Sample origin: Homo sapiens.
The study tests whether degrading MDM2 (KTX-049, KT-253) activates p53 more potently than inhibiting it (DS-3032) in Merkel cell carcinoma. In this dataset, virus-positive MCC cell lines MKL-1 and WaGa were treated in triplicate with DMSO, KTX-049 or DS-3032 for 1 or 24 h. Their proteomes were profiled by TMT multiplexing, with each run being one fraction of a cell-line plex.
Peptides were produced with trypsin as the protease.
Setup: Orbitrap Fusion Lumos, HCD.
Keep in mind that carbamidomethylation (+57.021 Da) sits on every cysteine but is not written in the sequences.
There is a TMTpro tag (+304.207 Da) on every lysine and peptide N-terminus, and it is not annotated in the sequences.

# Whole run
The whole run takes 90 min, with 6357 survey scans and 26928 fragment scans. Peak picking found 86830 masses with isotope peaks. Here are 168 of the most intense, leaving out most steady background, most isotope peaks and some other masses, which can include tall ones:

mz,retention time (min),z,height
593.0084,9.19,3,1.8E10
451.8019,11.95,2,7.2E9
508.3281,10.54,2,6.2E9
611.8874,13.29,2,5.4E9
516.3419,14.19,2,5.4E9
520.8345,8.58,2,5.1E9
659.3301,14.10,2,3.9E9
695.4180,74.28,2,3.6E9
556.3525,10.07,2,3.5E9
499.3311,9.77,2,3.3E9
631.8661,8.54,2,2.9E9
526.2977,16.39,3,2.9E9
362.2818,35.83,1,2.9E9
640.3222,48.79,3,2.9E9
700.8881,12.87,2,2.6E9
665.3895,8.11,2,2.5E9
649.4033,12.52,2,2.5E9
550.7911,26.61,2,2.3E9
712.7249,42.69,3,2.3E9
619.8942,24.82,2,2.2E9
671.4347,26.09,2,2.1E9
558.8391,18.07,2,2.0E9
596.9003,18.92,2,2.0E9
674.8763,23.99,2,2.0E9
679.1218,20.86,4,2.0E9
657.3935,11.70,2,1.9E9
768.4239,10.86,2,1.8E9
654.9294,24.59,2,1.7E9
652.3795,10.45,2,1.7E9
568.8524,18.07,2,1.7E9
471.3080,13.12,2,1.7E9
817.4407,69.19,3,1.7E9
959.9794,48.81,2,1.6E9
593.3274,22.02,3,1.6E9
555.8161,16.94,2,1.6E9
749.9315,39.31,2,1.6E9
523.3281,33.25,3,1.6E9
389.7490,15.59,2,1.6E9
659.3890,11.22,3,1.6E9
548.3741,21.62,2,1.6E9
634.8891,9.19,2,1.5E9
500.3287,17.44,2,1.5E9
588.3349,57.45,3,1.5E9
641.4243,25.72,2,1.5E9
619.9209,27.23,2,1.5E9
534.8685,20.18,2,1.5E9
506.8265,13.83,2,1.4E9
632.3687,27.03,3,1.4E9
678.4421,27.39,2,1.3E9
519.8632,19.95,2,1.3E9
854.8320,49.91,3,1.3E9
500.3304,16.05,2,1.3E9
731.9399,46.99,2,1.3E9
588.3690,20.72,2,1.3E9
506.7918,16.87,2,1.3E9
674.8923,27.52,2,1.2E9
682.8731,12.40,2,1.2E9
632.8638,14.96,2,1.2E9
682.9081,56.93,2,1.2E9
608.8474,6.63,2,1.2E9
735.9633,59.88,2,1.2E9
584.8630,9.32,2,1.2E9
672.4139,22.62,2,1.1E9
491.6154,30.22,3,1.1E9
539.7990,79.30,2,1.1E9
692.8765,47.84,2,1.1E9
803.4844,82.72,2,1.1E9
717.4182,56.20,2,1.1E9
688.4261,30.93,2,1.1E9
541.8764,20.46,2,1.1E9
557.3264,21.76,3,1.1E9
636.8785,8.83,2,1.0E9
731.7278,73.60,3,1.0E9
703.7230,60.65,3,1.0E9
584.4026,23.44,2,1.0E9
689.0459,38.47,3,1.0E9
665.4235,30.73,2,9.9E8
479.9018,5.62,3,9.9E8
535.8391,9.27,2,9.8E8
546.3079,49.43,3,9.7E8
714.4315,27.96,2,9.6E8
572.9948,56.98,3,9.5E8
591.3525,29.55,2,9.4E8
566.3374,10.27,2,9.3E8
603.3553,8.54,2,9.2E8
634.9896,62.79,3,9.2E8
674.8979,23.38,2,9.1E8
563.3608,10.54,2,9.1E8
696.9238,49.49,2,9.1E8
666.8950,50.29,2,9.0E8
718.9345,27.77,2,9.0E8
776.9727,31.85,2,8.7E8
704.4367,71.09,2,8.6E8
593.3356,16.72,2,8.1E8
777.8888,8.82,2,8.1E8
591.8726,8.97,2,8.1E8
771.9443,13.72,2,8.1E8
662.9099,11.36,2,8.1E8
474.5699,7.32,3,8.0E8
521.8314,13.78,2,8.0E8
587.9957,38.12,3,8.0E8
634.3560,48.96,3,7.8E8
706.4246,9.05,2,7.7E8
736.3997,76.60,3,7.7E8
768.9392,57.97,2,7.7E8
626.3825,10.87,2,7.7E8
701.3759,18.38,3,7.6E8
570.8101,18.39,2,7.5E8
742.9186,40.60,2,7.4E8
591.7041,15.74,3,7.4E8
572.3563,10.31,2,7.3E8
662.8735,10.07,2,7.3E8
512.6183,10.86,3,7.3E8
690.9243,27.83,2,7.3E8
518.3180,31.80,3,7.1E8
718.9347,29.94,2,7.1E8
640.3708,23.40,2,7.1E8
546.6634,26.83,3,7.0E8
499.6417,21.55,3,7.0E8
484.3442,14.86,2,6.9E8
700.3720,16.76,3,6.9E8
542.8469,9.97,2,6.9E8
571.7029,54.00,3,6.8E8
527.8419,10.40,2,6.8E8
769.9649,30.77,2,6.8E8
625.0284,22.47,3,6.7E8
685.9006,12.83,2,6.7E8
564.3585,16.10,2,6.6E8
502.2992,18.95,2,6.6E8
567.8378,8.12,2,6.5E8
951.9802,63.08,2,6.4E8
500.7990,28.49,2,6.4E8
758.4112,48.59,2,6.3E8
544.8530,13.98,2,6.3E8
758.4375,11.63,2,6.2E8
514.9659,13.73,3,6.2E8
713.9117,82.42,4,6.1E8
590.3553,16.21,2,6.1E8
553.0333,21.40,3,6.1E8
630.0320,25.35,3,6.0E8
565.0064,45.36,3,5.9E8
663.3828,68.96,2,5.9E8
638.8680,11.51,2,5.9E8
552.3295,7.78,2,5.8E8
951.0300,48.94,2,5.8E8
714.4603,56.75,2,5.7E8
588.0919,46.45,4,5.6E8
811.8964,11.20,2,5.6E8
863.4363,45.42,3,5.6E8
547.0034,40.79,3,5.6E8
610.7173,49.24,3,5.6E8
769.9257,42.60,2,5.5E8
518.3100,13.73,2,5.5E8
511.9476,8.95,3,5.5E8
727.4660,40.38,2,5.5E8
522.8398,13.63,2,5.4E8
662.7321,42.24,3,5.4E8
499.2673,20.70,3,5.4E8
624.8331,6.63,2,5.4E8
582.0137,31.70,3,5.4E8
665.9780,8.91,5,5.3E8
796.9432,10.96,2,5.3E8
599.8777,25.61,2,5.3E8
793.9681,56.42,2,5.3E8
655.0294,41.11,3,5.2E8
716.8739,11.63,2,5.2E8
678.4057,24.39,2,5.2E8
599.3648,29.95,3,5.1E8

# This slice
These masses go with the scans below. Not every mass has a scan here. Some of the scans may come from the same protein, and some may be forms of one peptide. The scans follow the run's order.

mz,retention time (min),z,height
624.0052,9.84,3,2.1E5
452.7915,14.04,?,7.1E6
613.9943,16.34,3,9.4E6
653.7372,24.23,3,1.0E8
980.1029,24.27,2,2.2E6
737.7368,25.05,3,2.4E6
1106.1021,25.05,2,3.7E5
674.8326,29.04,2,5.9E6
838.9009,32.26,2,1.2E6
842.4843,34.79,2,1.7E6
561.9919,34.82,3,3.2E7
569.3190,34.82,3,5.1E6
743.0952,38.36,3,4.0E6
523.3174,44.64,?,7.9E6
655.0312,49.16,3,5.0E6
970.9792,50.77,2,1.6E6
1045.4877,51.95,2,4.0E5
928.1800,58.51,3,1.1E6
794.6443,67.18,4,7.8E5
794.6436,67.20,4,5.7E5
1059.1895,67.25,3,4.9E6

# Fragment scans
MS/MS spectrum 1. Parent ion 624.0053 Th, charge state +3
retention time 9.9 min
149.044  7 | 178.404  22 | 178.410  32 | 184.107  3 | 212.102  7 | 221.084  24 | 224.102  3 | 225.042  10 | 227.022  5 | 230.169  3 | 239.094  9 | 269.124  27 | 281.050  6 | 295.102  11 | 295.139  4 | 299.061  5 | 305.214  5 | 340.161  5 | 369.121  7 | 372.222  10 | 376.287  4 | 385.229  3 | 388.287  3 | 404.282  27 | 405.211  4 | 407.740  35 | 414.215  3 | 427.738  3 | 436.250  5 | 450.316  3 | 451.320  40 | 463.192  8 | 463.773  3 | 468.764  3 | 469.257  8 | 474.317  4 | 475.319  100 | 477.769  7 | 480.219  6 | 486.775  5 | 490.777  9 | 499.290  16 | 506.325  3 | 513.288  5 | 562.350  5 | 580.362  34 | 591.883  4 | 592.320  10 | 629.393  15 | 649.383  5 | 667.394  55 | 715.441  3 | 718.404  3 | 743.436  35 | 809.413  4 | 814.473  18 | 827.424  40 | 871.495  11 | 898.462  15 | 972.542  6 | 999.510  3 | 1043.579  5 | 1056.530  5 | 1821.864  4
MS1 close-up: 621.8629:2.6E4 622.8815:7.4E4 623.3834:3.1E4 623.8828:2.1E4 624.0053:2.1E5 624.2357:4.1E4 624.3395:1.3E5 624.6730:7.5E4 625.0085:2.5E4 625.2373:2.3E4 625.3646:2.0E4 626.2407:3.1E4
Peptide: VAPGNAGTACSEK (0.99)
From: Trifunctional purine biosynthetic protein adenosine-3 (GART, P22102)
Identified fragments:
149.044  7 ? | 178.404  22 ? | 178.410  32 ? | 184.107  3 ? | 212.102  7 ? | 221.084  24 ? | 224.102  3 ? | 225.042  10 ? | 227.022  5 ? | 230.169  3 ? | 239.094  9 ? | 269.124  27 internal-PGN | 281.050  6 ? | 295.102  11 ? | 295.139  4 ? | 299.061  5 ? | 305.214  5 intact tag | 340.161  5 internal-APGN | 369.121  7 ? | 372.222  10 ? | 376.287  4 a1+ | 385.229  3 ? | 388.287  3 ? | 404.282  27 b1+ | 405.211  4 y4-H2O++ | 407.740  35 ? | 414.215  3 y4++ | 427.738  3 ? | 436.250  5 ? | 450.316  3 ? | 451.320  40 y1+ | 463.192  8 ? | 463.773  3 ? | 468.764  3 ? | 469.257  8 ? | 474.317  4 ? | 475.319  100 b2+ | 477.769  7 ? | 480.219  6 ? | 486.775  5 ? | 490.777  9 ? | 499.290  16 ? | 506.325  3 ? | 513.288  5 ? | 562.350  5 y2-H2O+ | 580.362  34 y2+ | 591.883  4 ? | 592.320  10 ? | 629.393  15 b4+ | 649.383  5 y3-H2O+ | 667.394  55 y3+ | 715.441  3 a5+ | 718.404  3 ? | 743.436  35 b5+ | 809.413  4 y4-H2O+ | 814.473  18 b6+ | 827.424  40 y4+ | 871.495  11 b7+ | 898.462  15 y5+ | 972.542  6 b8+ | 999.510  3 y6+ | 1043.579  5 b9+ | 1056.530  5 y7+ | 1821.864  4 ?

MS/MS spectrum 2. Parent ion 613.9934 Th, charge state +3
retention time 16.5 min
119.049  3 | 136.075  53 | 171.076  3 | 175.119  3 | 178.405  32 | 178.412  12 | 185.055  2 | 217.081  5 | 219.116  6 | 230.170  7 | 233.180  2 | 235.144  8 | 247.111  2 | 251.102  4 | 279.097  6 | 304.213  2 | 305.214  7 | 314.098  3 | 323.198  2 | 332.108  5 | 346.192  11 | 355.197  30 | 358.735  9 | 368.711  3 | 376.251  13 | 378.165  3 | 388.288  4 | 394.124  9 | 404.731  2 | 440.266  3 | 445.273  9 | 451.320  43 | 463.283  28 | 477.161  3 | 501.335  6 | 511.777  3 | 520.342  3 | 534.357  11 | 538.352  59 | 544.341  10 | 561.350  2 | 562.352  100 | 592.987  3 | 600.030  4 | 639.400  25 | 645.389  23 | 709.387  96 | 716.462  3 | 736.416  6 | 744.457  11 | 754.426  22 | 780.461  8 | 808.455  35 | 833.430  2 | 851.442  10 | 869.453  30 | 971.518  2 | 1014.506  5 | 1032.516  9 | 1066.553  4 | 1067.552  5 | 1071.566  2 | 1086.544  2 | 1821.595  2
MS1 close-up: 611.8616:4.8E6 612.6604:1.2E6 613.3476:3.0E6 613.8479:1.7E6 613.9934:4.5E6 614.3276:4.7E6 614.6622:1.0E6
Peptide: ASVM(+15.99)VYDDTSK (0.99)
From: Ena/VASP-like protein (EVL, Q9UI08)
Identified fragments:
119.049  3 ? | 136.075  53 Y immonium | 171.076  3 ? | 175.119  3 ? | 178.405  32 ? | 178.412  12 ? | 185.055  2 ? | 217.081  5 internal-DT | 219.116  6 internal-VM(+15.99)-CO | 230.170  7 ? | 233.180  2 ? | 235.144  8 ? | 247.111  2 internal-VM(+15.99) | 251.102  4 internal-YD-CO | 279.097  6 internal-YD | 304.213  2 ? | 305.214  7 intact tag | 314.098  3 internal-DDT-H2O | 323.198  2 ? | 332.108  5 internal-DDT | 346.192  11 ? | 355.197  30 ? | 358.735  9 ? | 368.711  3 y4-H2O++ | 376.251  13 b1+ | 378.165  3 internal-VYD | 388.288  4 ? | 394.124  9 internal-YDD | 404.731  2 ? | 440.266  3 ? | 445.273  9 b2-H2O+ | 451.320  43 y1+ | 463.283  28 b2+ | 477.161  3 ? | 501.335  6 ? | 511.777  3 ? | 520.342  3 y2-H2O+ | 534.357  11 a3+ | 538.352  59 y2+ | 544.341  10 b3-H2O+ | 561.350  2 ? | 562.352  100 b3+ | 592.987  3 ? | 600.030  4 ? | 639.400  25 y3+ | 645.389  23 b4-CH4SO+ | 709.387  96 b4+ | 716.462  3 ? | 736.416  6 y4-H2O+ | 744.457  11 b5-CH4SO+ | 754.426  22 y4+ | 780.461  8 a5+ | 808.455  35 b5+ | 833.430  2 ? | 851.442  10 y5-H2O+ | 869.453  30 y5+ | 971.518  2 b6+ | 1014.506  5 y6-H2O+ | 1032.516  9 y6+ | 1066.553  4 ? | 1067.552  5 ? | 1071.566  2 ? | 1086.544  2 b7+ | 1821.595  2 ?

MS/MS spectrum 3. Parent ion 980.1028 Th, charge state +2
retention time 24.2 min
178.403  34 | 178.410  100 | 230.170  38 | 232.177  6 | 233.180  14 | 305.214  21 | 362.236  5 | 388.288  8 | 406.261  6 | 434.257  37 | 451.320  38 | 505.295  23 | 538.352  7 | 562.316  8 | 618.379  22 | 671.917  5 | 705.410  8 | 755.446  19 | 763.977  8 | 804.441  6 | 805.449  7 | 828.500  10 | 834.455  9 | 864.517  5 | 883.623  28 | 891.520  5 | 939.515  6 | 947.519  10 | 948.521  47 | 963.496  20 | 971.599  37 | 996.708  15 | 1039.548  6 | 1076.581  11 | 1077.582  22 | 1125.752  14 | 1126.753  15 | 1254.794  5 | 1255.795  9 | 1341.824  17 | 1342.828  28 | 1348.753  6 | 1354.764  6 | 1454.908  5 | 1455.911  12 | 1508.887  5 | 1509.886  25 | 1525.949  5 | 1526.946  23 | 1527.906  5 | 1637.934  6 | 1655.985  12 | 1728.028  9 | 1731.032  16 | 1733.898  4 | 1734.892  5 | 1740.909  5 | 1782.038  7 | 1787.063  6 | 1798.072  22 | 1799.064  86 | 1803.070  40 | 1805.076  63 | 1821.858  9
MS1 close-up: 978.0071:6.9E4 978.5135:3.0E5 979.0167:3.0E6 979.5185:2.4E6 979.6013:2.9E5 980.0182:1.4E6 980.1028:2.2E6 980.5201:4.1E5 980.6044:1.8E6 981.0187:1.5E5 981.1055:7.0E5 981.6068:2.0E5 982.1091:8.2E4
Peptide: EALSEEIKK (0.99)
From: Guanylate kinase (GUK1, Q16774)
Identified fragments:
178.403  34 ? | 178.410  100 ? | 230.170  38 ? | 232.177  6 ? | 233.180  14 ? | 305.214  21 intact tag | 362.236  5 ? | 388.288  8 ? | 406.261  6 a1+ | 434.257  37 b1+ | 451.320  38 y1+ | 505.295  23 b2+ | 538.352  7 ? | 562.316  8 ? | 618.379  22 b3+ | 671.917  5 ? | 705.410  8 b4+ | 755.446  19 ? | 763.977  8 ? | 804.441  6 ? | 805.449  7 ? | 828.500  10 ? | 834.455  9 b5+ | 864.517  5 ? | 883.623  28 y2+ | 891.520  5 ? | 939.515  6 ? | 947.519  10 ? | 948.521  47 ? | 963.496  20 b6+ | 971.599  37 ? | 996.708  15 y3+ | 1039.548  6 ? | 1076.581  11 b7+ | 1077.582  22 ? | 1125.752  14 y4+ | 1126.753  15 y4+ M+1 | 1254.794  5 y5+ | 1255.795  9 ? | 1341.824  17 y6+ | 1342.828  28 y6+ M+1 | 1348.753  6 ? | 1354.764  6 ? | 1454.908  5 y7+ | 1455.911  12 ? | 1508.887  5 b8+ | 1509.886  25 ? | 1525.949  5 y8+ | 1526.946  23 ? | 1527.906  5 ? | 1637.934  6 ? | 1655.985  12 ? | 1728.028  9 ? | 1731.032  16 ? | 1733.898  4 ? | 1734.892  5 ? | 1740.909  5 ? | 1782.038  7 ? | 1787.063  6 ? | 1798.072  22 ? | 1799.064  86 ? | 1803.070  40 ? | 1805.076  63 ? | 1821.858  9 ?

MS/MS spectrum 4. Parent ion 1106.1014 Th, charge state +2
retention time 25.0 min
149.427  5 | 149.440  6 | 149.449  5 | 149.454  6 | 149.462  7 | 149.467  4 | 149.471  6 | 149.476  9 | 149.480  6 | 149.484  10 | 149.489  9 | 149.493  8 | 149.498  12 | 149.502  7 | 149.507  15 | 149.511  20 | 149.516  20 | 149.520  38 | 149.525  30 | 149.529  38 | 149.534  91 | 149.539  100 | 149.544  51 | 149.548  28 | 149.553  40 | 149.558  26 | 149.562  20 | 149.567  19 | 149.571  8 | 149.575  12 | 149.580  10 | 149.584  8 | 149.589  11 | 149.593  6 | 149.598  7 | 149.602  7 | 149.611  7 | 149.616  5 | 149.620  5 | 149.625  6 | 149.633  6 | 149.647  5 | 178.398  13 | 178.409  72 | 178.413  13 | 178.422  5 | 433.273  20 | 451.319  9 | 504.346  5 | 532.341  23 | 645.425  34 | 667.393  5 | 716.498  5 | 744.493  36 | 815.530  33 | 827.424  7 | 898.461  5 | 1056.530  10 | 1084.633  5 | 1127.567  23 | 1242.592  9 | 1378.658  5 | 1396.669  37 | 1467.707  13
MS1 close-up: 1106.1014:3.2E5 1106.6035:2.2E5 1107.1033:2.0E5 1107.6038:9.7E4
Against scan 1, this peptide measures about 341.19 Da heavier. Shared peaks include that scan's y1+, y3+, y4+, y5+ and y7+. Moved by the same mass: scan 1's b5+ to 1084.633 (b8+ here).
Peptide: QVLVAPGN(+0.98)AGTACSEK (0.99)
From: Trifunctional purine biosynthetic protein adenosine-3 (GART, P22102)
Identified fragments:
149.427  5 ? | 149.440  6 ? | 149.449  5 ? | 149.454  6 ? | 149.462  7 ? | 149.467  4 ? | 149.471  6 ? | 149.476  9 ? | 149.480  6 ? | 149.484  10 ? | 149.489  9 ? | 149.493  8 ? | 149.498  12 ? | 149.502  7 ? | 149.507  15 ? | 149.511  20 ? | 149.516  20 ? | 149.520  38 ? | 149.525  30 ? | 149.529  38 ? | 149.534  91 ? | 149.539  100 ? | 149.544  51 ? | 149.548  28 ? | 149.553  40 ? | 149.558  26 ? | 149.562  20 ? | 149.567  19 ? | 149.571  8 ? | 149.575  12 ? | 149.580  10 ? | 149.584  8 ? | 149.589  11 ? | 149.593  6 ? | 149.598  7 ? | 149.602  7 ? | 149.611  7 ? | 149.616  5 ? | 149.620  5 ? | 149.625  6 ? | 149.633  6 ? | 149.647  5 ? | 178.398  13 ? | 178.409  72 ? | 178.413  13 ? | 178.422  5 ? | 433.273  20 b1+ | 451.319  9 y1+ | 504.346  5 a2+ | 532.341  23 b2+ | 645.425  34 b3+ | 667.393  5 y3+ | 716.498  5 a4+ | 744.493  36 b4+ | 815.530  33 b5+ | 827.424  7 y4+ | 898.461  5 y5+ | 1056.530  10 y7+ | 1084.633  5 b8+ | 1127.567  23 y8+ | 1242.592  9 y9+ | 1378.658  5 y11-H2O+ | 1396.669  37 y11+ | 1467.707  13 y12+

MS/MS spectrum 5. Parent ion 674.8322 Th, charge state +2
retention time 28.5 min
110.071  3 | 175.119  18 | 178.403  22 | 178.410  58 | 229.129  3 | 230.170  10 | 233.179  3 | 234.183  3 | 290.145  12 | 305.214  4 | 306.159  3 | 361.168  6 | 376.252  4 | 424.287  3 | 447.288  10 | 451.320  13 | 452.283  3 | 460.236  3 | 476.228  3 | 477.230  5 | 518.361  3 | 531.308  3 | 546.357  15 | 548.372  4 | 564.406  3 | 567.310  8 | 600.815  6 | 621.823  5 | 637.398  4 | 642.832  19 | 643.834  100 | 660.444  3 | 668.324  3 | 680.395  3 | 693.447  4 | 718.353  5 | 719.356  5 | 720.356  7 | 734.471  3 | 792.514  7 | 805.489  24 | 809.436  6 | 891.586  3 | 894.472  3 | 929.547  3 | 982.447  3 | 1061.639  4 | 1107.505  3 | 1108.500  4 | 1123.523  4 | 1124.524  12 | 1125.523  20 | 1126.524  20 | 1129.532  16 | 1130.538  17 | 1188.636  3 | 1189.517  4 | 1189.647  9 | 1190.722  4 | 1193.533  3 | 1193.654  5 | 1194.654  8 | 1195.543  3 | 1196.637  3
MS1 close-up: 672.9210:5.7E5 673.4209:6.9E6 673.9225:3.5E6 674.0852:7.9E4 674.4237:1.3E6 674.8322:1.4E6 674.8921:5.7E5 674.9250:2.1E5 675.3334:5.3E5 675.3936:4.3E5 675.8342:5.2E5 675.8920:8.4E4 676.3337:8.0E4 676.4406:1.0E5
Peptide: FDIEM(+15.99)SMR (0.85) or something else (0.15)
From: Neurolysin, mitochondrial (NLN, Q9BYT8)
Identified fragments:
110.071  3 ? | 175.119  18 y1+ | 178.403  22 ? | 178.410  58 ? | 229.129  3 ? | 230.170  10 ? | 233.179  3 ? | 234.183  3 ? | 290.145  12 ? | 305.214  4 intact tag | 306.159  3 y2+ | 361.168  6 ? | 376.252  4 ? | 424.287  3 a1+ | 447.288  10 ? | 451.320  13 ? | 452.283  3 b1+ | 460.236  3 ? | 476.228  3 y4-CH4SO+ | 477.230  5 ? | 518.361  3 ? | 531.308  3 ? | 546.357  15 ? | 548.372  4 ? | 564.406  3 ? | 567.310  8 b2+ | 600.815  6 ? | 621.823  5 ? | 637.398  4 ? | 642.832  19 precursor-CH4SO++ | 643.834  100 ? | 660.444  3 ? | 668.324  3 ? | 680.395  3 b3+ | 693.447  4 ? | 718.353  5 y6-CH4SO+ | 719.356  5 ? | 720.356  7 ? | 734.471  3 ? | 792.514  7 ? | 805.489  24 ? | 809.436  6 b4+ | 891.586  3 ? | 894.472  3 ? | 929.547  3 ? | 982.447  3 ? | 1061.639  4 ? | 1107.505  3 ? | 1108.500  4 ? | 1123.523  4 ? | 1124.524  12 ? | 1125.523  20 ? | 1126.524  20 ? | 1129.532  16 ? | 1130.538  17 ? | 1188.636  3 ? | 1189.517  4 ? | 1189.647  9 ? | 1190.722  4 ? | 1193.533  3 ? | 1193.654  5 ? | 1194.654  8 ? | 1195.543  3 ? | 1196.637  3 ?

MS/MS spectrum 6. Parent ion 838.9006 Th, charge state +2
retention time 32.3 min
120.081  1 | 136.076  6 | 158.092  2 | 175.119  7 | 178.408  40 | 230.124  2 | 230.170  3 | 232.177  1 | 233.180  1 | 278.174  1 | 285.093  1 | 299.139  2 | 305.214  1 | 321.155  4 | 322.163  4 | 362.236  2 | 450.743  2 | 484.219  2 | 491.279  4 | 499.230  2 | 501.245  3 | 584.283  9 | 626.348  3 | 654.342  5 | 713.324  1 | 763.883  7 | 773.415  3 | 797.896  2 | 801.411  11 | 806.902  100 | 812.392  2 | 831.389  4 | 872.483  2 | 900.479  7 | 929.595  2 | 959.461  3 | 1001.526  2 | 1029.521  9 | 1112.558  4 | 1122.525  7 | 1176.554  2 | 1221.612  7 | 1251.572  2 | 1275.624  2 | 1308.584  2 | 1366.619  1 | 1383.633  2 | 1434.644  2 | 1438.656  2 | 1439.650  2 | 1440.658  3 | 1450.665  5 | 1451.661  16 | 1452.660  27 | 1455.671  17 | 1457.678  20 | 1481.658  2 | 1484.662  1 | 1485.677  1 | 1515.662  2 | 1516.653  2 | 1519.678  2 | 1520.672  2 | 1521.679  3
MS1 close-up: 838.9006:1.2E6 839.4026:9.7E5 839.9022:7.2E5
Peptide: GEYFVEM(+15.99)YYR (0.99)
From: Prostatic acid phosphatase (ACP3, P15309)
Identified fragments:
120.081  1 F immonium | 136.076  6 Y immonium | 158.092  2 y1-NH3+ | 175.119  7 y1+ | 178.408  40 ? | 230.124  2 ? | 230.170  3 ? | 232.177  1 ? | 233.180  1 ? | 278.174  1 ? | 285.093  1 ? | 299.139  2 ? | 305.214  1 intact tag | 321.155  4 y2-NH3+ | 322.163  4 ? | 362.236  2 b1+ | 450.743  2 ? | 484.219  2 y3-NH3+ | 491.279  4 b2+ | 499.230  2 ? | 501.245  3 y3+ | 584.283  9 y4-CH4SO+ | 626.348  3 a3+ | 654.342  5 b3+ | 713.324  1 y5-CH4SO+ | 763.883  7 ? | 773.415  3 a4+ | 797.896  2 ? | 801.411  11 b4+ | 806.902  100 precursor-CH4SO++ | 812.392  2 y6-CH4SO+ | 831.389  4 ? | 872.483  2 a5+ | 900.479  7 b5+ | 929.595  2 ? | 959.461  3 y7-CH4SO+ | 1001.526  2 a6+ | 1029.521  9 b6+ | 1112.558  4 b7-CH4SO+ | 1122.525  7 y8-CH4SO+ | 1176.554  2 b7+ | 1221.612  7 ? | 1251.572  2 y9-CH4SO+ | 1275.624  2 b8-CH4SO+ | 1308.584  2 ? | 1366.619  1 ? | 1383.633  2 ? | 1434.644  2 ? | 1438.656  2 ? | 1439.650  2 ? | 1440.658  3 ? | 1450.665  5 ? | 1451.661  16 ? | 1452.660  27 ? | 1455.671  17 ? | 1457.678  20 ? | 1481.658  2 ? | 1484.662  1 b9-H2O+ | 1485.677  1 b9-H2O+ M+1 | 1515.662  2 ? | 1516.653  2 ? | 1519.678  2 ? | 1520.672  2 ? | 1521.679  3 ?

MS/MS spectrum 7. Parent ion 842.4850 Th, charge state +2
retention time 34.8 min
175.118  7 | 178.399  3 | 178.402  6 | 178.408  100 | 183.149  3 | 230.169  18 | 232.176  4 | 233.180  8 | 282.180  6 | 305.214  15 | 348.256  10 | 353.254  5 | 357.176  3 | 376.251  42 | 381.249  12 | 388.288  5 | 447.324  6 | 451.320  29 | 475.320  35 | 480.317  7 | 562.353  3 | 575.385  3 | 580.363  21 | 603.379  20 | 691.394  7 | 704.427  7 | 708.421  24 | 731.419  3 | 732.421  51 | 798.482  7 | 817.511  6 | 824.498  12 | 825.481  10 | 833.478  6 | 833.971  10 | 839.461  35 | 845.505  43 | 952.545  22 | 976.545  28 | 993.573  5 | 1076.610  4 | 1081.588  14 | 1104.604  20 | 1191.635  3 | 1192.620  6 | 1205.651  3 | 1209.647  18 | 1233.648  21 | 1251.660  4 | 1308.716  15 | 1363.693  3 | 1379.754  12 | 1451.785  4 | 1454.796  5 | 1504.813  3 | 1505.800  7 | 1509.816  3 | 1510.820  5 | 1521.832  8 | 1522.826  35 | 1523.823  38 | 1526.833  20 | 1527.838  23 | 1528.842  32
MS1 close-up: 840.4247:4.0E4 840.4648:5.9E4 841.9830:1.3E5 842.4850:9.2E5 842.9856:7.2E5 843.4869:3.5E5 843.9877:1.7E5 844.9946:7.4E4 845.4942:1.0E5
Peptide: AVQEIMQEK (0.99)
From: Trifunctional purine biosynthetic protein adenosine-3 (GART, P22102)
Identified fragments:
175.118  7 ? | 178.399  3 ? | 178.402  6 ? | 178.408  100 ? | 183.149  3 ? | 230.169  18 ? | 232.176  4 ? | 233.180  8 ? | 282.180  6 ? | 305.214  15 intact tag | 348.256  10 a1+ | 353.254  5 ? | 357.176  3 internal-VQE | 376.251  42 b1+ | 381.249  12 ? | 388.288  5 ? | 447.324  6 a2+ | 451.320  29 y1+ | 475.320  35 b2+ | 480.317  7 ? | 562.353  3 y2-H2O+ | 575.385  3 a3+ | 580.363  21 y2+ | 603.379  20 b3+ | 691.394  7 y3-NH3+ | 704.427  7 a4+ | 708.421  24 y3+ | 731.419  3 ? | 732.421  51 b4+ | 798.482  7 ? | 817.511  6 a5+ | 824.498  12 ? | 825.481  10 ? | 833.478  6 precursor-H2O++ | 833.971  10 precursor-NH3++ | 839.461  35 y4+ | 845.505  43 b5+ | 952.545  22 y5+ | 976.545  28 b6+ | 993.573  5 ? | 1076.610  4 a7+ | 1081.588  14 y6+ | 1104.604  20 b7+ | 1191.635  3 y7-H2O+ | 1192.620  6 y7-NH3+ | 1205.651  3 a8+ | 1209.647  18 y7+ | 1233.648  21 b8+ | 1251.660  4 ? | 1308.716  15 y8+ | 1363.693  3 ? | 1379.754  12 ? | 1451.785  4 ? | 1454.796  5 ? | 1504.813  3 ? | 1505.800  7 ? | 1509.816  3 ? | 1510.820  5 ? | 1521.832  8 ? | 1522.826  35 ? | 1523.823  38 ? | 1526.833  20 ? | 1527.838  23 ? | 1528.842  32 ?

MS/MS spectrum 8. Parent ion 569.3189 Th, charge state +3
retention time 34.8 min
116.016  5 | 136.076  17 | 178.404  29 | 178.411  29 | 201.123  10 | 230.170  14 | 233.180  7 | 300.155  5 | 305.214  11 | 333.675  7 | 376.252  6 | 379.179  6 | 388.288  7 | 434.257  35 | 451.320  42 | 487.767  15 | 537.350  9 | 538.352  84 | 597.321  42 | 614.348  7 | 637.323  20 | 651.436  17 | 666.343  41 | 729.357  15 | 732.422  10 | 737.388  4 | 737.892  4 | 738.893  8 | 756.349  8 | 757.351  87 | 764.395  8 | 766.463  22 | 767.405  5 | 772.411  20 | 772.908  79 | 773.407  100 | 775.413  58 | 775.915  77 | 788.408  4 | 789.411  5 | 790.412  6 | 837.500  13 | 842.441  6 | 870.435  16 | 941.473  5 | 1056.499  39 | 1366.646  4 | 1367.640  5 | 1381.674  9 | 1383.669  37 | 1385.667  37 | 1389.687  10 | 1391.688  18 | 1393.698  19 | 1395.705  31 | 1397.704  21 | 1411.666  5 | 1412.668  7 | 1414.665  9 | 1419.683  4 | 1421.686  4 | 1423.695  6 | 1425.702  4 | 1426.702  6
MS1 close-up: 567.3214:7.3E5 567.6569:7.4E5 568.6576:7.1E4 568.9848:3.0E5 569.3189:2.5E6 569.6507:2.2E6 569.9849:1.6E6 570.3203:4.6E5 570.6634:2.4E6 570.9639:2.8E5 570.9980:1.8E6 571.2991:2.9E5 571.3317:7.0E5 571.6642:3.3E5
Peptide: no reliable match

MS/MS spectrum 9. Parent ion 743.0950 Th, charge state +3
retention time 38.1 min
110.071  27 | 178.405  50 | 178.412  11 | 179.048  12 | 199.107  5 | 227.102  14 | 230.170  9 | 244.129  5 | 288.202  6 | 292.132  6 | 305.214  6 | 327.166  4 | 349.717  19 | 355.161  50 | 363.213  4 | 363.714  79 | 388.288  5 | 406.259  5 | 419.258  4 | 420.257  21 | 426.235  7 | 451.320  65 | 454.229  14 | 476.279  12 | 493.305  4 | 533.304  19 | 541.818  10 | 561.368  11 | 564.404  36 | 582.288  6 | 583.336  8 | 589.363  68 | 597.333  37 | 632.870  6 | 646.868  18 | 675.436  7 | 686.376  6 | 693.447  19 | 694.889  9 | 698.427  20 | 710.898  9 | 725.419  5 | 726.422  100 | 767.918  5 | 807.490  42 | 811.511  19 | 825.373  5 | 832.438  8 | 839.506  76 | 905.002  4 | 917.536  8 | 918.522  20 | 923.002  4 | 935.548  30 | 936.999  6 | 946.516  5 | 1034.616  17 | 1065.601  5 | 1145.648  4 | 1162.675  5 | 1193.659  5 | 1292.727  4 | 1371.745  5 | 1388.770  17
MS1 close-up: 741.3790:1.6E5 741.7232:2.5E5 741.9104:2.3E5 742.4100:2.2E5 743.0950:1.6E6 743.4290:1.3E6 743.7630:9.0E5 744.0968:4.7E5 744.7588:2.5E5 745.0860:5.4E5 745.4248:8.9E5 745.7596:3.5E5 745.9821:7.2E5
Peptide: NGLHLPEQVQNEIK (0.99)
From: Neurolysin, mitochondrial (NLN, Q9BYT8)
Identified fragments:
110.071  27 H immonium | 178.405  50 ? | 178.412  11 ? | 179.048  12 ? | 199.107  5 internal-PE-CO | 227.102  14 internal-PE | 230.170  9 ? | 244.129  5 ? | 288.202  6 ? | 292.132  6 ? | 305.214  6 intact tag | 327.166  4 ? | 349.717  19 ? | 355.161  50 internal-PEQ | 363.213  4 ? | 363.714  79 b4++ | 388.288  5 ? | 406.259  5 ? | 419.258  4 b1+ | 420.257  21 b5++ | 426.235  7 ? | 451.320  65 y1+ | 454.229  14 internal-PEQV | 476.279  12 b2+ | 493.305  4 ? | 533.304  19 b7++ | 541.818  10 ? | 561.368  11 a3+ | 564.404  36 y2+ | 582.288  6 internal-PEQVQ | 583.336  8 ? | 589.363  68 b3+ | 597.333  37 b8++ | 632.870  6 ? | 646.868  18 b9++ | 675.436  7 y3-H2O+ | 686.376  6 y9-NH3++ | 693.447  19 y3+ | 694.889  9 y9++ | 698.427  20 a4+ | 710.898  9 b10++ | 725.419  5 ? | 726.422  100 b4+ | 767.918  5 b11++ | 807.490  42 y4+ | 811.511  19 a5+ | 825.373  5 ? | 832.438  8 b12++ | 839.506  76 b5+ | 905.002  4 ? | 917.536  8 y5-H2O+ | 918.522  20 y5-NH3+ | 923.002  4 ? | 935.548  30 y5+ | 936.999  6 ? | 946.516  5 ? | 1034.616  17 y6+ | 1065.601  5 b7+ | 1145.648  4 y7-NH3+ | 1162.675  5 y7+ | 1193.659  5 b8+ | 1292.727  4 b9+ | 1371.745  5 y9-NH3+ | 1388.770  17 y9+

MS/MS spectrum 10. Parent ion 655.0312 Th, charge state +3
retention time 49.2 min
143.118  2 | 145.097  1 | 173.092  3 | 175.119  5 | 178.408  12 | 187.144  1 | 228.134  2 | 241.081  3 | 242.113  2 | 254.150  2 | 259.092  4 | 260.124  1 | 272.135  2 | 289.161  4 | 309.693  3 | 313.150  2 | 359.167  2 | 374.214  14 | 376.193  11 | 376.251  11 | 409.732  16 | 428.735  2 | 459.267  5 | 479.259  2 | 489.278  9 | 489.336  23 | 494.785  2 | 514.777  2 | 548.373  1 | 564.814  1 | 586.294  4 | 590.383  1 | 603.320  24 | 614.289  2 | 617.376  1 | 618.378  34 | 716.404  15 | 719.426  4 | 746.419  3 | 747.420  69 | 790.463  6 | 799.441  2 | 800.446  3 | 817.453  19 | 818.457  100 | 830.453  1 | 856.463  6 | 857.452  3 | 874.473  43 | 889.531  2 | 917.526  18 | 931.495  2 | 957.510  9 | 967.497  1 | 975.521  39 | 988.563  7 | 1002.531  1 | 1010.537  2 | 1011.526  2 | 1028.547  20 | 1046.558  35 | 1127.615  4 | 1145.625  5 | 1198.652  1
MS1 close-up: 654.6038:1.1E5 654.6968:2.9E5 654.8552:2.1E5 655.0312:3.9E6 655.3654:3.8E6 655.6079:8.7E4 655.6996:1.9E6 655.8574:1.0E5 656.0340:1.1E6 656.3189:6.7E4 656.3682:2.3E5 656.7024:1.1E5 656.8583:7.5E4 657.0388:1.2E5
Peptide: ALEEAVATGTLNLSNR (0.99)
From: Leucine-rich repeat and calponin homology domain-containing protein 4 (LRCH4, O75427)
Identified fragments:
143.118  2 ? | 145.097  1 internal-AT-CO | 173.092  3 internal-AT | 175.119  5 y1+ | 178.408  12 ? | 187.144  1 ? | 228.134  2 internal-LN | 241.081  3 internal-EE-H2O | 242.113  2 internal-TGT-H2O | 254.150  2 ? | 259.092  4 internal-EE | 260.124  1 internal-TGT | 272.135  2 y2-NH3+ | 289.161  4 y2+ | 309.693  3 ? | 313.150  2 ? | 359.167  2 y3-NH3+ | 374.214  14 ? | 376.193  11 y3+ | 376.251  11 b1+ | 409.732  16 ? | 428.735  2 y8-H2O++ | 459.267  5 ? | 479.259  2 y9-H2O++ | 489.278  9 y4+ | 489.336  23 b2+ | 494.785  2 ? | 514.777  2 y10-H2O++ | 548.373  1 ? | 564.814  1 ? | 586.294  4 y5-NH3+ | 590.383  1 a3+ | 603.320  24 y5+ | 614.289  2 ? | 617.376  1 ? | 618.378  34 b3+ | 716.404  15 y6+ | 719.426  4 a4+ | 746.419  3 ? | 747.420  69 b4+ | 790.463  6 a5+ | 799.441  2 y7-H2O+ | 800.446  3 b5-H2O+ | 817.453  19 y7+ | 818.457  100 b5+ | 830.453  1 ? | 856.463  6 y8-H2O+ | 857.452  3 y8-NH3+ | 874.473  43 y8+ | 889.531  2 a6+ | 917.526  18 b6+ | 931.495  2 ? | 957.510  9 y9-H2O+ | 967.497  1 ? | 975.521  39 y9+ | 988.563  7 b7+ | 1002.531  1 ? | 1010.537  2 ? | 1011.526  2 ? | 1028.547  20 y10-H2O+ | 1046.558  35 y10+ | 1127.615  4 y11-H2O+ | 1145.625  5 y11+ | 1198.652  1 y12-H2O+

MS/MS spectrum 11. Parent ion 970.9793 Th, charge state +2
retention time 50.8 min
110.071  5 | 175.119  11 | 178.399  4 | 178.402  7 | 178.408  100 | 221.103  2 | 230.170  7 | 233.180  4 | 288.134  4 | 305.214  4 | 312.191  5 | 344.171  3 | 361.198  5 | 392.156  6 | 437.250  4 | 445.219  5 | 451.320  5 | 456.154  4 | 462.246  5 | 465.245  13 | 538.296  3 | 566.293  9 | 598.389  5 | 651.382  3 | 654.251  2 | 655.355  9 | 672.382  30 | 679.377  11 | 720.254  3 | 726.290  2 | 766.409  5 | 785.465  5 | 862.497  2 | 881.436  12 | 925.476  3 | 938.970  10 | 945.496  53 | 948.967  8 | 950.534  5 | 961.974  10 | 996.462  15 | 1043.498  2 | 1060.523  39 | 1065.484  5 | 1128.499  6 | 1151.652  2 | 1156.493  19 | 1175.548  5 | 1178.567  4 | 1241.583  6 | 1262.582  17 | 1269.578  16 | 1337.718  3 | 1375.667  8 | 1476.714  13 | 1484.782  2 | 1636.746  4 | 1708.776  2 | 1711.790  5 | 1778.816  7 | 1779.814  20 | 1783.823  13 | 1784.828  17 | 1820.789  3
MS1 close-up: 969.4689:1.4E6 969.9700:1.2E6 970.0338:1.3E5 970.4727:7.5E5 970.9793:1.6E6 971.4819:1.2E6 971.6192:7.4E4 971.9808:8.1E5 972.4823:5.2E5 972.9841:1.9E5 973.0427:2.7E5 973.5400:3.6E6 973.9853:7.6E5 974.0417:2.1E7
Peptide: CTLSDDCIPLTWR (0.99)
From: CD320 antigen (CD320, Q9NPF0)
Identified fragments:
110.071  5 ? | 175.119  11 y1+ | 178.399  4 ? | 178.402  7 ? | 178.408  100 ? | 221.103  2 ? | 230.170  7 ? | 233.180  4 ? | 288.134  4 internal-TW | 305.214  4 intact tag | 312.191  5 internal-PLT | 344.171  3 y2-NH3+ | 361.198  5 y2+ | 392.156  6 ? | 437.250  4 a1+ | 445.219  5 y3-NH3+ | 451.320  5 ? | 456.154  4 ? | 462.246  5 y3+ | 465.245  13 b1+ | 538.296  3 a2+ | 566.293  9 b2+ | 598.389  5 ? | 651.382  3 a3+ | 654.251  2 ? | 655.355  9 y5-NH3+ | 672.382  30 y5+ | 679.377  11 b3+ | 720.254  3 ? | 726.290  2 ? | 766.409  5 b4+ | 785.465  5 y6+ | 862.497  2 ? | 881.436  12 b5+ | 925.476  3 ? | 938.970  10 ? | 945.496  53 y7+ | 948.967  8 ? | 950.534  5 ? | 961.974  10 precursor-H2O++ | 996.462  15 b6+ | 1043.498  2 y8-NH3+ | 1060.523  39 y8+ | 1065.484  5 ? | 1128.499  6 a7+ | 1151.652  2 ? | 1156.493  19 b7+ | 1175.548  5 y9+ | 1178.567  4 ? | 1241.583  6 a8+ | 1262.582  17 y10+ | 1269.578  16 b8+ | 1337.718  3 ? | 1375.667  8 y11+ | 1476.714  13 y12+ | 1484.782  2 ? | 1636.746  4 ? | 1708.776  2 ? | 1711.790  5 ? | 1778.816  7 ? | 1779.814  20 ? | 1783.823  13 ? | 1784.828  17 ? | 1820.789  3 ?

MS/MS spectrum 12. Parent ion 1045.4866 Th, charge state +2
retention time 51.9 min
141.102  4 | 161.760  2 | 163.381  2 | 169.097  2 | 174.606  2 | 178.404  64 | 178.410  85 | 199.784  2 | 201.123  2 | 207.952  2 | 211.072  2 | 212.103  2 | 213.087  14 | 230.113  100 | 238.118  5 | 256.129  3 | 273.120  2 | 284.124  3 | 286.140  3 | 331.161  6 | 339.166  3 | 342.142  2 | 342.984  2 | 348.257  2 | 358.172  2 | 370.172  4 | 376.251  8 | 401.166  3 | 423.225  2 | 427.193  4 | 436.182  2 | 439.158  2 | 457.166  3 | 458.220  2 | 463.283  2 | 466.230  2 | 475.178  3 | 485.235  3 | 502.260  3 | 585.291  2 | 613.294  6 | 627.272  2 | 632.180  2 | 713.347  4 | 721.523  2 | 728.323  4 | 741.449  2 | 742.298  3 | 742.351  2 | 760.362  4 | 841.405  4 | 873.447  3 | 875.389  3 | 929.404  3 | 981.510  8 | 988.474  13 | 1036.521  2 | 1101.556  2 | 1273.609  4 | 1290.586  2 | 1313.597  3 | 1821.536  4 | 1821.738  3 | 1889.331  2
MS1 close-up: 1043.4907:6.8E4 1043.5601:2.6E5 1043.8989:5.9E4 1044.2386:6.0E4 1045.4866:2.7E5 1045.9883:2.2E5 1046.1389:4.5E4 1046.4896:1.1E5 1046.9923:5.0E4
Peptide: no reliable match

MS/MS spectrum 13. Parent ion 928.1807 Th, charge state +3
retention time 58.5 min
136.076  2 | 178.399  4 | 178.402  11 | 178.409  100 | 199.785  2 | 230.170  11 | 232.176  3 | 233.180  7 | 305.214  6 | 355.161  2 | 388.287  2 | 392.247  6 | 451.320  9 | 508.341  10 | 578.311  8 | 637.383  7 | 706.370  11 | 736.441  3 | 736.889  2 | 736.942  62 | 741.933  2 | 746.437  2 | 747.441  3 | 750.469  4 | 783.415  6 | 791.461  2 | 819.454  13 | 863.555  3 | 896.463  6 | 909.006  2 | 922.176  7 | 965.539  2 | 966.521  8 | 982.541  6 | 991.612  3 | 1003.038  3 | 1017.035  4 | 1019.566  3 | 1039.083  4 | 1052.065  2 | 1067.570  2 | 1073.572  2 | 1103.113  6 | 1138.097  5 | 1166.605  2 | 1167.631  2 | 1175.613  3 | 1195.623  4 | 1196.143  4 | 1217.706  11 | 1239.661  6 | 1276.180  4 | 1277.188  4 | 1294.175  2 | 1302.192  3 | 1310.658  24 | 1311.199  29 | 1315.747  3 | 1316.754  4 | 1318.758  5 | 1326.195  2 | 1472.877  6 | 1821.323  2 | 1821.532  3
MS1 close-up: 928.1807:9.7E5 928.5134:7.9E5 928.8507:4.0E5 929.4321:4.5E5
Peptide: SGEQIFTQDVRPEQLLEGK (0.99)
From: Caskin-2 (CASKIN2, Q8WXE0)
Identified fragments:
136.076  2 ? | 178.399  4 ? | 178.402  11 ? | 178.409  100 ? | 199.785  2 ? | 230.170  11 ? | 232.176  3 ? | 233.180  7 ? | 305.214  6 intact tag | 355.161  2 internal-PEQ | 388.287  2 ? | 392.247  6 b1+ | 451.320  9 y1+ | 508.341  10 y2+ | 578.311  8 b3+ | 637.383  7 y3+ | 706.370  11 b4+ | 736.441  3 ? | 736.889  2 ? | 736.942  62 y10++ | 741.933  2 ? | 746.437  2 ? | 747.441  3 ? | 750.469  4 y4+ | 783.415  6 b11++ | 791.461  2 a5+ | 819.454  13 b5+ | 863.555  3 y5+ | 896.463  6 b13++ | 909.006  2 y13++ | 922.176  7 precursor-H2O+++ | 965.539  2 ? | 966.521  8 b6+ | 982.541  6 y14++ | 991.612  3 y6+ | 1003.038  3 ? | 1017.035  4 b15++ | 1019.566  3 ? | 1039.083  4 y15++ | 1052.065  2 ? | 1067.570  2 b7+ | 1073.572  2 b16++ | 1103.113  6 y16++ | 1138.097  5 b17++ | 1166.605  2 b18++ | 1167.631  2 y17++ | 1175.613  3 ? | 1195.623  4 b8+ | 1196.143  4 y18++ | 1217.706  11 y8+ | 1239.661  6 ? | 1276.180  4 ? | 1277.188  4 ? | 1294.175  2 ? | 1302.192  3 ? | 1310.658  24 b9+ | 1311.199  29 ? | 1315.747  3 ? | 1316.754  4 ? | 1318.758  5 ? | 1326.195  2 ? | 1472.877  6 y10+ | 1821.323  2 ? | 1821.532  3 ?

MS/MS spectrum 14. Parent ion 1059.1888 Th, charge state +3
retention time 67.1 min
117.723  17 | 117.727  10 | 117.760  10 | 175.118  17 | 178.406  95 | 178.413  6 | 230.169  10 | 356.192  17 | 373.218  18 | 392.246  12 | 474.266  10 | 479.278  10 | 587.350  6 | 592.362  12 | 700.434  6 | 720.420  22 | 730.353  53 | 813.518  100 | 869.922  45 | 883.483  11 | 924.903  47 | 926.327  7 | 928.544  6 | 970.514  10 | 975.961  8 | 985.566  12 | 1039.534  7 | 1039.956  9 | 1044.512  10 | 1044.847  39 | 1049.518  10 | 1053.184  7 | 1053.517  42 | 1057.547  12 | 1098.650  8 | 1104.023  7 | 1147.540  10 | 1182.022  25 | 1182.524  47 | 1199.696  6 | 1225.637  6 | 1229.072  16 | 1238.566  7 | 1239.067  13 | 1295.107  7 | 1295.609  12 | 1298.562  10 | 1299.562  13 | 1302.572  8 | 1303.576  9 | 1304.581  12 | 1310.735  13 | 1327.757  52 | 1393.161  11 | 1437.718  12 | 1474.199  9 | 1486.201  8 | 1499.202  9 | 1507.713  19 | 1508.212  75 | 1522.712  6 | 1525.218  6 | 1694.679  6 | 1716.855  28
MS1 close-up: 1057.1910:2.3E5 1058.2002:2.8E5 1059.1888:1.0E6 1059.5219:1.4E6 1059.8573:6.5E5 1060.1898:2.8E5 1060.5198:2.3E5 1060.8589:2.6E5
Peptide: SSLQYSSPAPDGCGDQTLGDLLLTPTR and a sodium ion in place of a proton (+21.982 Da), position not fixed by the fragments (0.90)
From: Trifunctional purine biosynthetic protein adenosine-3 (GART, P22102)
Identified fragments:
117.723  17 ? | 117.727  10 ? | 117.760  10 ? | 175.118  17 y1+ | 178.406  95 ? | 178.413  6 ? | 230.169  10 ? | 356.192  17 y3-NH3+ | 373.218  18 y3+ | 392.246  12 b1+ | 474.266  10 y4+ | 479.278  10 b2+ | 587.350  6 y5+ | 592.362  12 b3+ | 700.434  6 y6+ | 720.420  22 b4+ | 730.353  53 ? | 813.518  100 y7+ | 869.922  45 ? | 883.483  11 b5+ | 924.903  47 ? | 926.327  7 ? | 928.544  6 y8+ | 970.514  10 b6+ | 975.961  8 y18++ | 985.566  12 y9+ | 1039.534  7 b7-H2O+ | 1039.956  9 ? | 1044.512  10 ? | 1044.847  39 ? | 1049.518  10 ? | 1053.184  7 precursor-H2O+++ | 1053.517  42 precursor-NH3+++ | 1057.547  12 b7+ | 1098.650  8 y10+ | 1104.023  7 ? | 1147.540  10 ? | 1182.022  25 ? | 1182.524  47 ? | 1199.696  6 y11+ | 1225.637  6 b9+ | 1229.072  16 ? | 1238.566  7 ? | 1239.067  13 ? | 1295.107  7 ? | 1295.609  12 ? | 1298.562  10 ? | 1299.562  13 ? | 1302.572  8 ? | 1303.576  9 ? | 1304.581  12 ? | 1310.735  13 y12-NH3+ | 1327.757  52 y12+ | 1393.161  11 ? | 1437.718  12 ? | 1474.199  9 ? | 1486.201  8 ? | 1499.202  9 ? | 1507.713  19 ? | 1508.212  75 ? | 1522.712  6 ? | 1525.218  6 ? | 1694.679  6 ? | 1716.855  28 y16+

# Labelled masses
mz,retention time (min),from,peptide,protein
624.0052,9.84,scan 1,VAPGNAGTACSEK,GART
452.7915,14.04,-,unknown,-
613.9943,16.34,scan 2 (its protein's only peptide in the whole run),ASVM(+15.99)VYDDTSK,EVL (rests on one peptide)
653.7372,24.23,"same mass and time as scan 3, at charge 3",EALSEEIKK,GUK1
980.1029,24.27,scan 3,EALSEEIKK,GUK1
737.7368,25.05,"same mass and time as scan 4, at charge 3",QVLVAPGN(+0.98)AGTACSEK,GART
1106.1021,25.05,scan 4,QVLVAPGN(+0.98)AGTACSEK,GART
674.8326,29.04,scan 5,FDIEM(+15.99)SMR,NLN
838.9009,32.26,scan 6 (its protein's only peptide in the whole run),GEYFVEM(+15.99)YYR,ACP3 (rests on one peptide)
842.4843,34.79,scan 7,AVQEIMQEK,GART
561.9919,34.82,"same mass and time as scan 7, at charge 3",AVQEIMQEK,GART
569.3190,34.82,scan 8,unknown,-
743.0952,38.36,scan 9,NGLHLPEQVQNEIK,NLN
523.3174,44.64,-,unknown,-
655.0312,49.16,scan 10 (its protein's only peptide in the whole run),ALEEAVATGTLNLSNR,LRCH4 (rests on one peptide)
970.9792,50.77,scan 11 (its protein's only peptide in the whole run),CTLSDDCIPLTWR,CD320 (rests on one peptide)
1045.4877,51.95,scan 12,unknown,-
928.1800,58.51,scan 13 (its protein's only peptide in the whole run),SGEQIFTQDVRPEQLLEGK,CASKIN2 (rests on one peptide)
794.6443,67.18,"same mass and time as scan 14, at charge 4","SSLQYSSPAPDGCGDQTLGDLLLTPTR, carrying a sodium ion in place of a proton (+21.982 Da) at an undetermined site",GART
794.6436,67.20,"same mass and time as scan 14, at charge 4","SSLQYSSPAPDGCGDQTLGDLLLTPTR and a sodium ion in place of a proton (+21.982 Da), position not fixed by the fragments",GART
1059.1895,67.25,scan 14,"SSLQYSSPAPDGCGDQTLGDLLLTPTR, carrying a sodium ion in place of a proton (+21.982 Da) at an undetermined site",GART

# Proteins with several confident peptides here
- Scans 1, 4, 7 and 14: 4 peptides of Trifunctional purine biosynthetic protein adenosine-3 (GART, P22102). These scans cover residues 29-44, 170-178 and 634-660 of its 1010 residues.
- Scans 5 and 9: 2 peptides of Neurolysin, mitochondrial (NLN, Q9BYT8). These scans cover residues 132-139 and 176-189 of its 704 residues.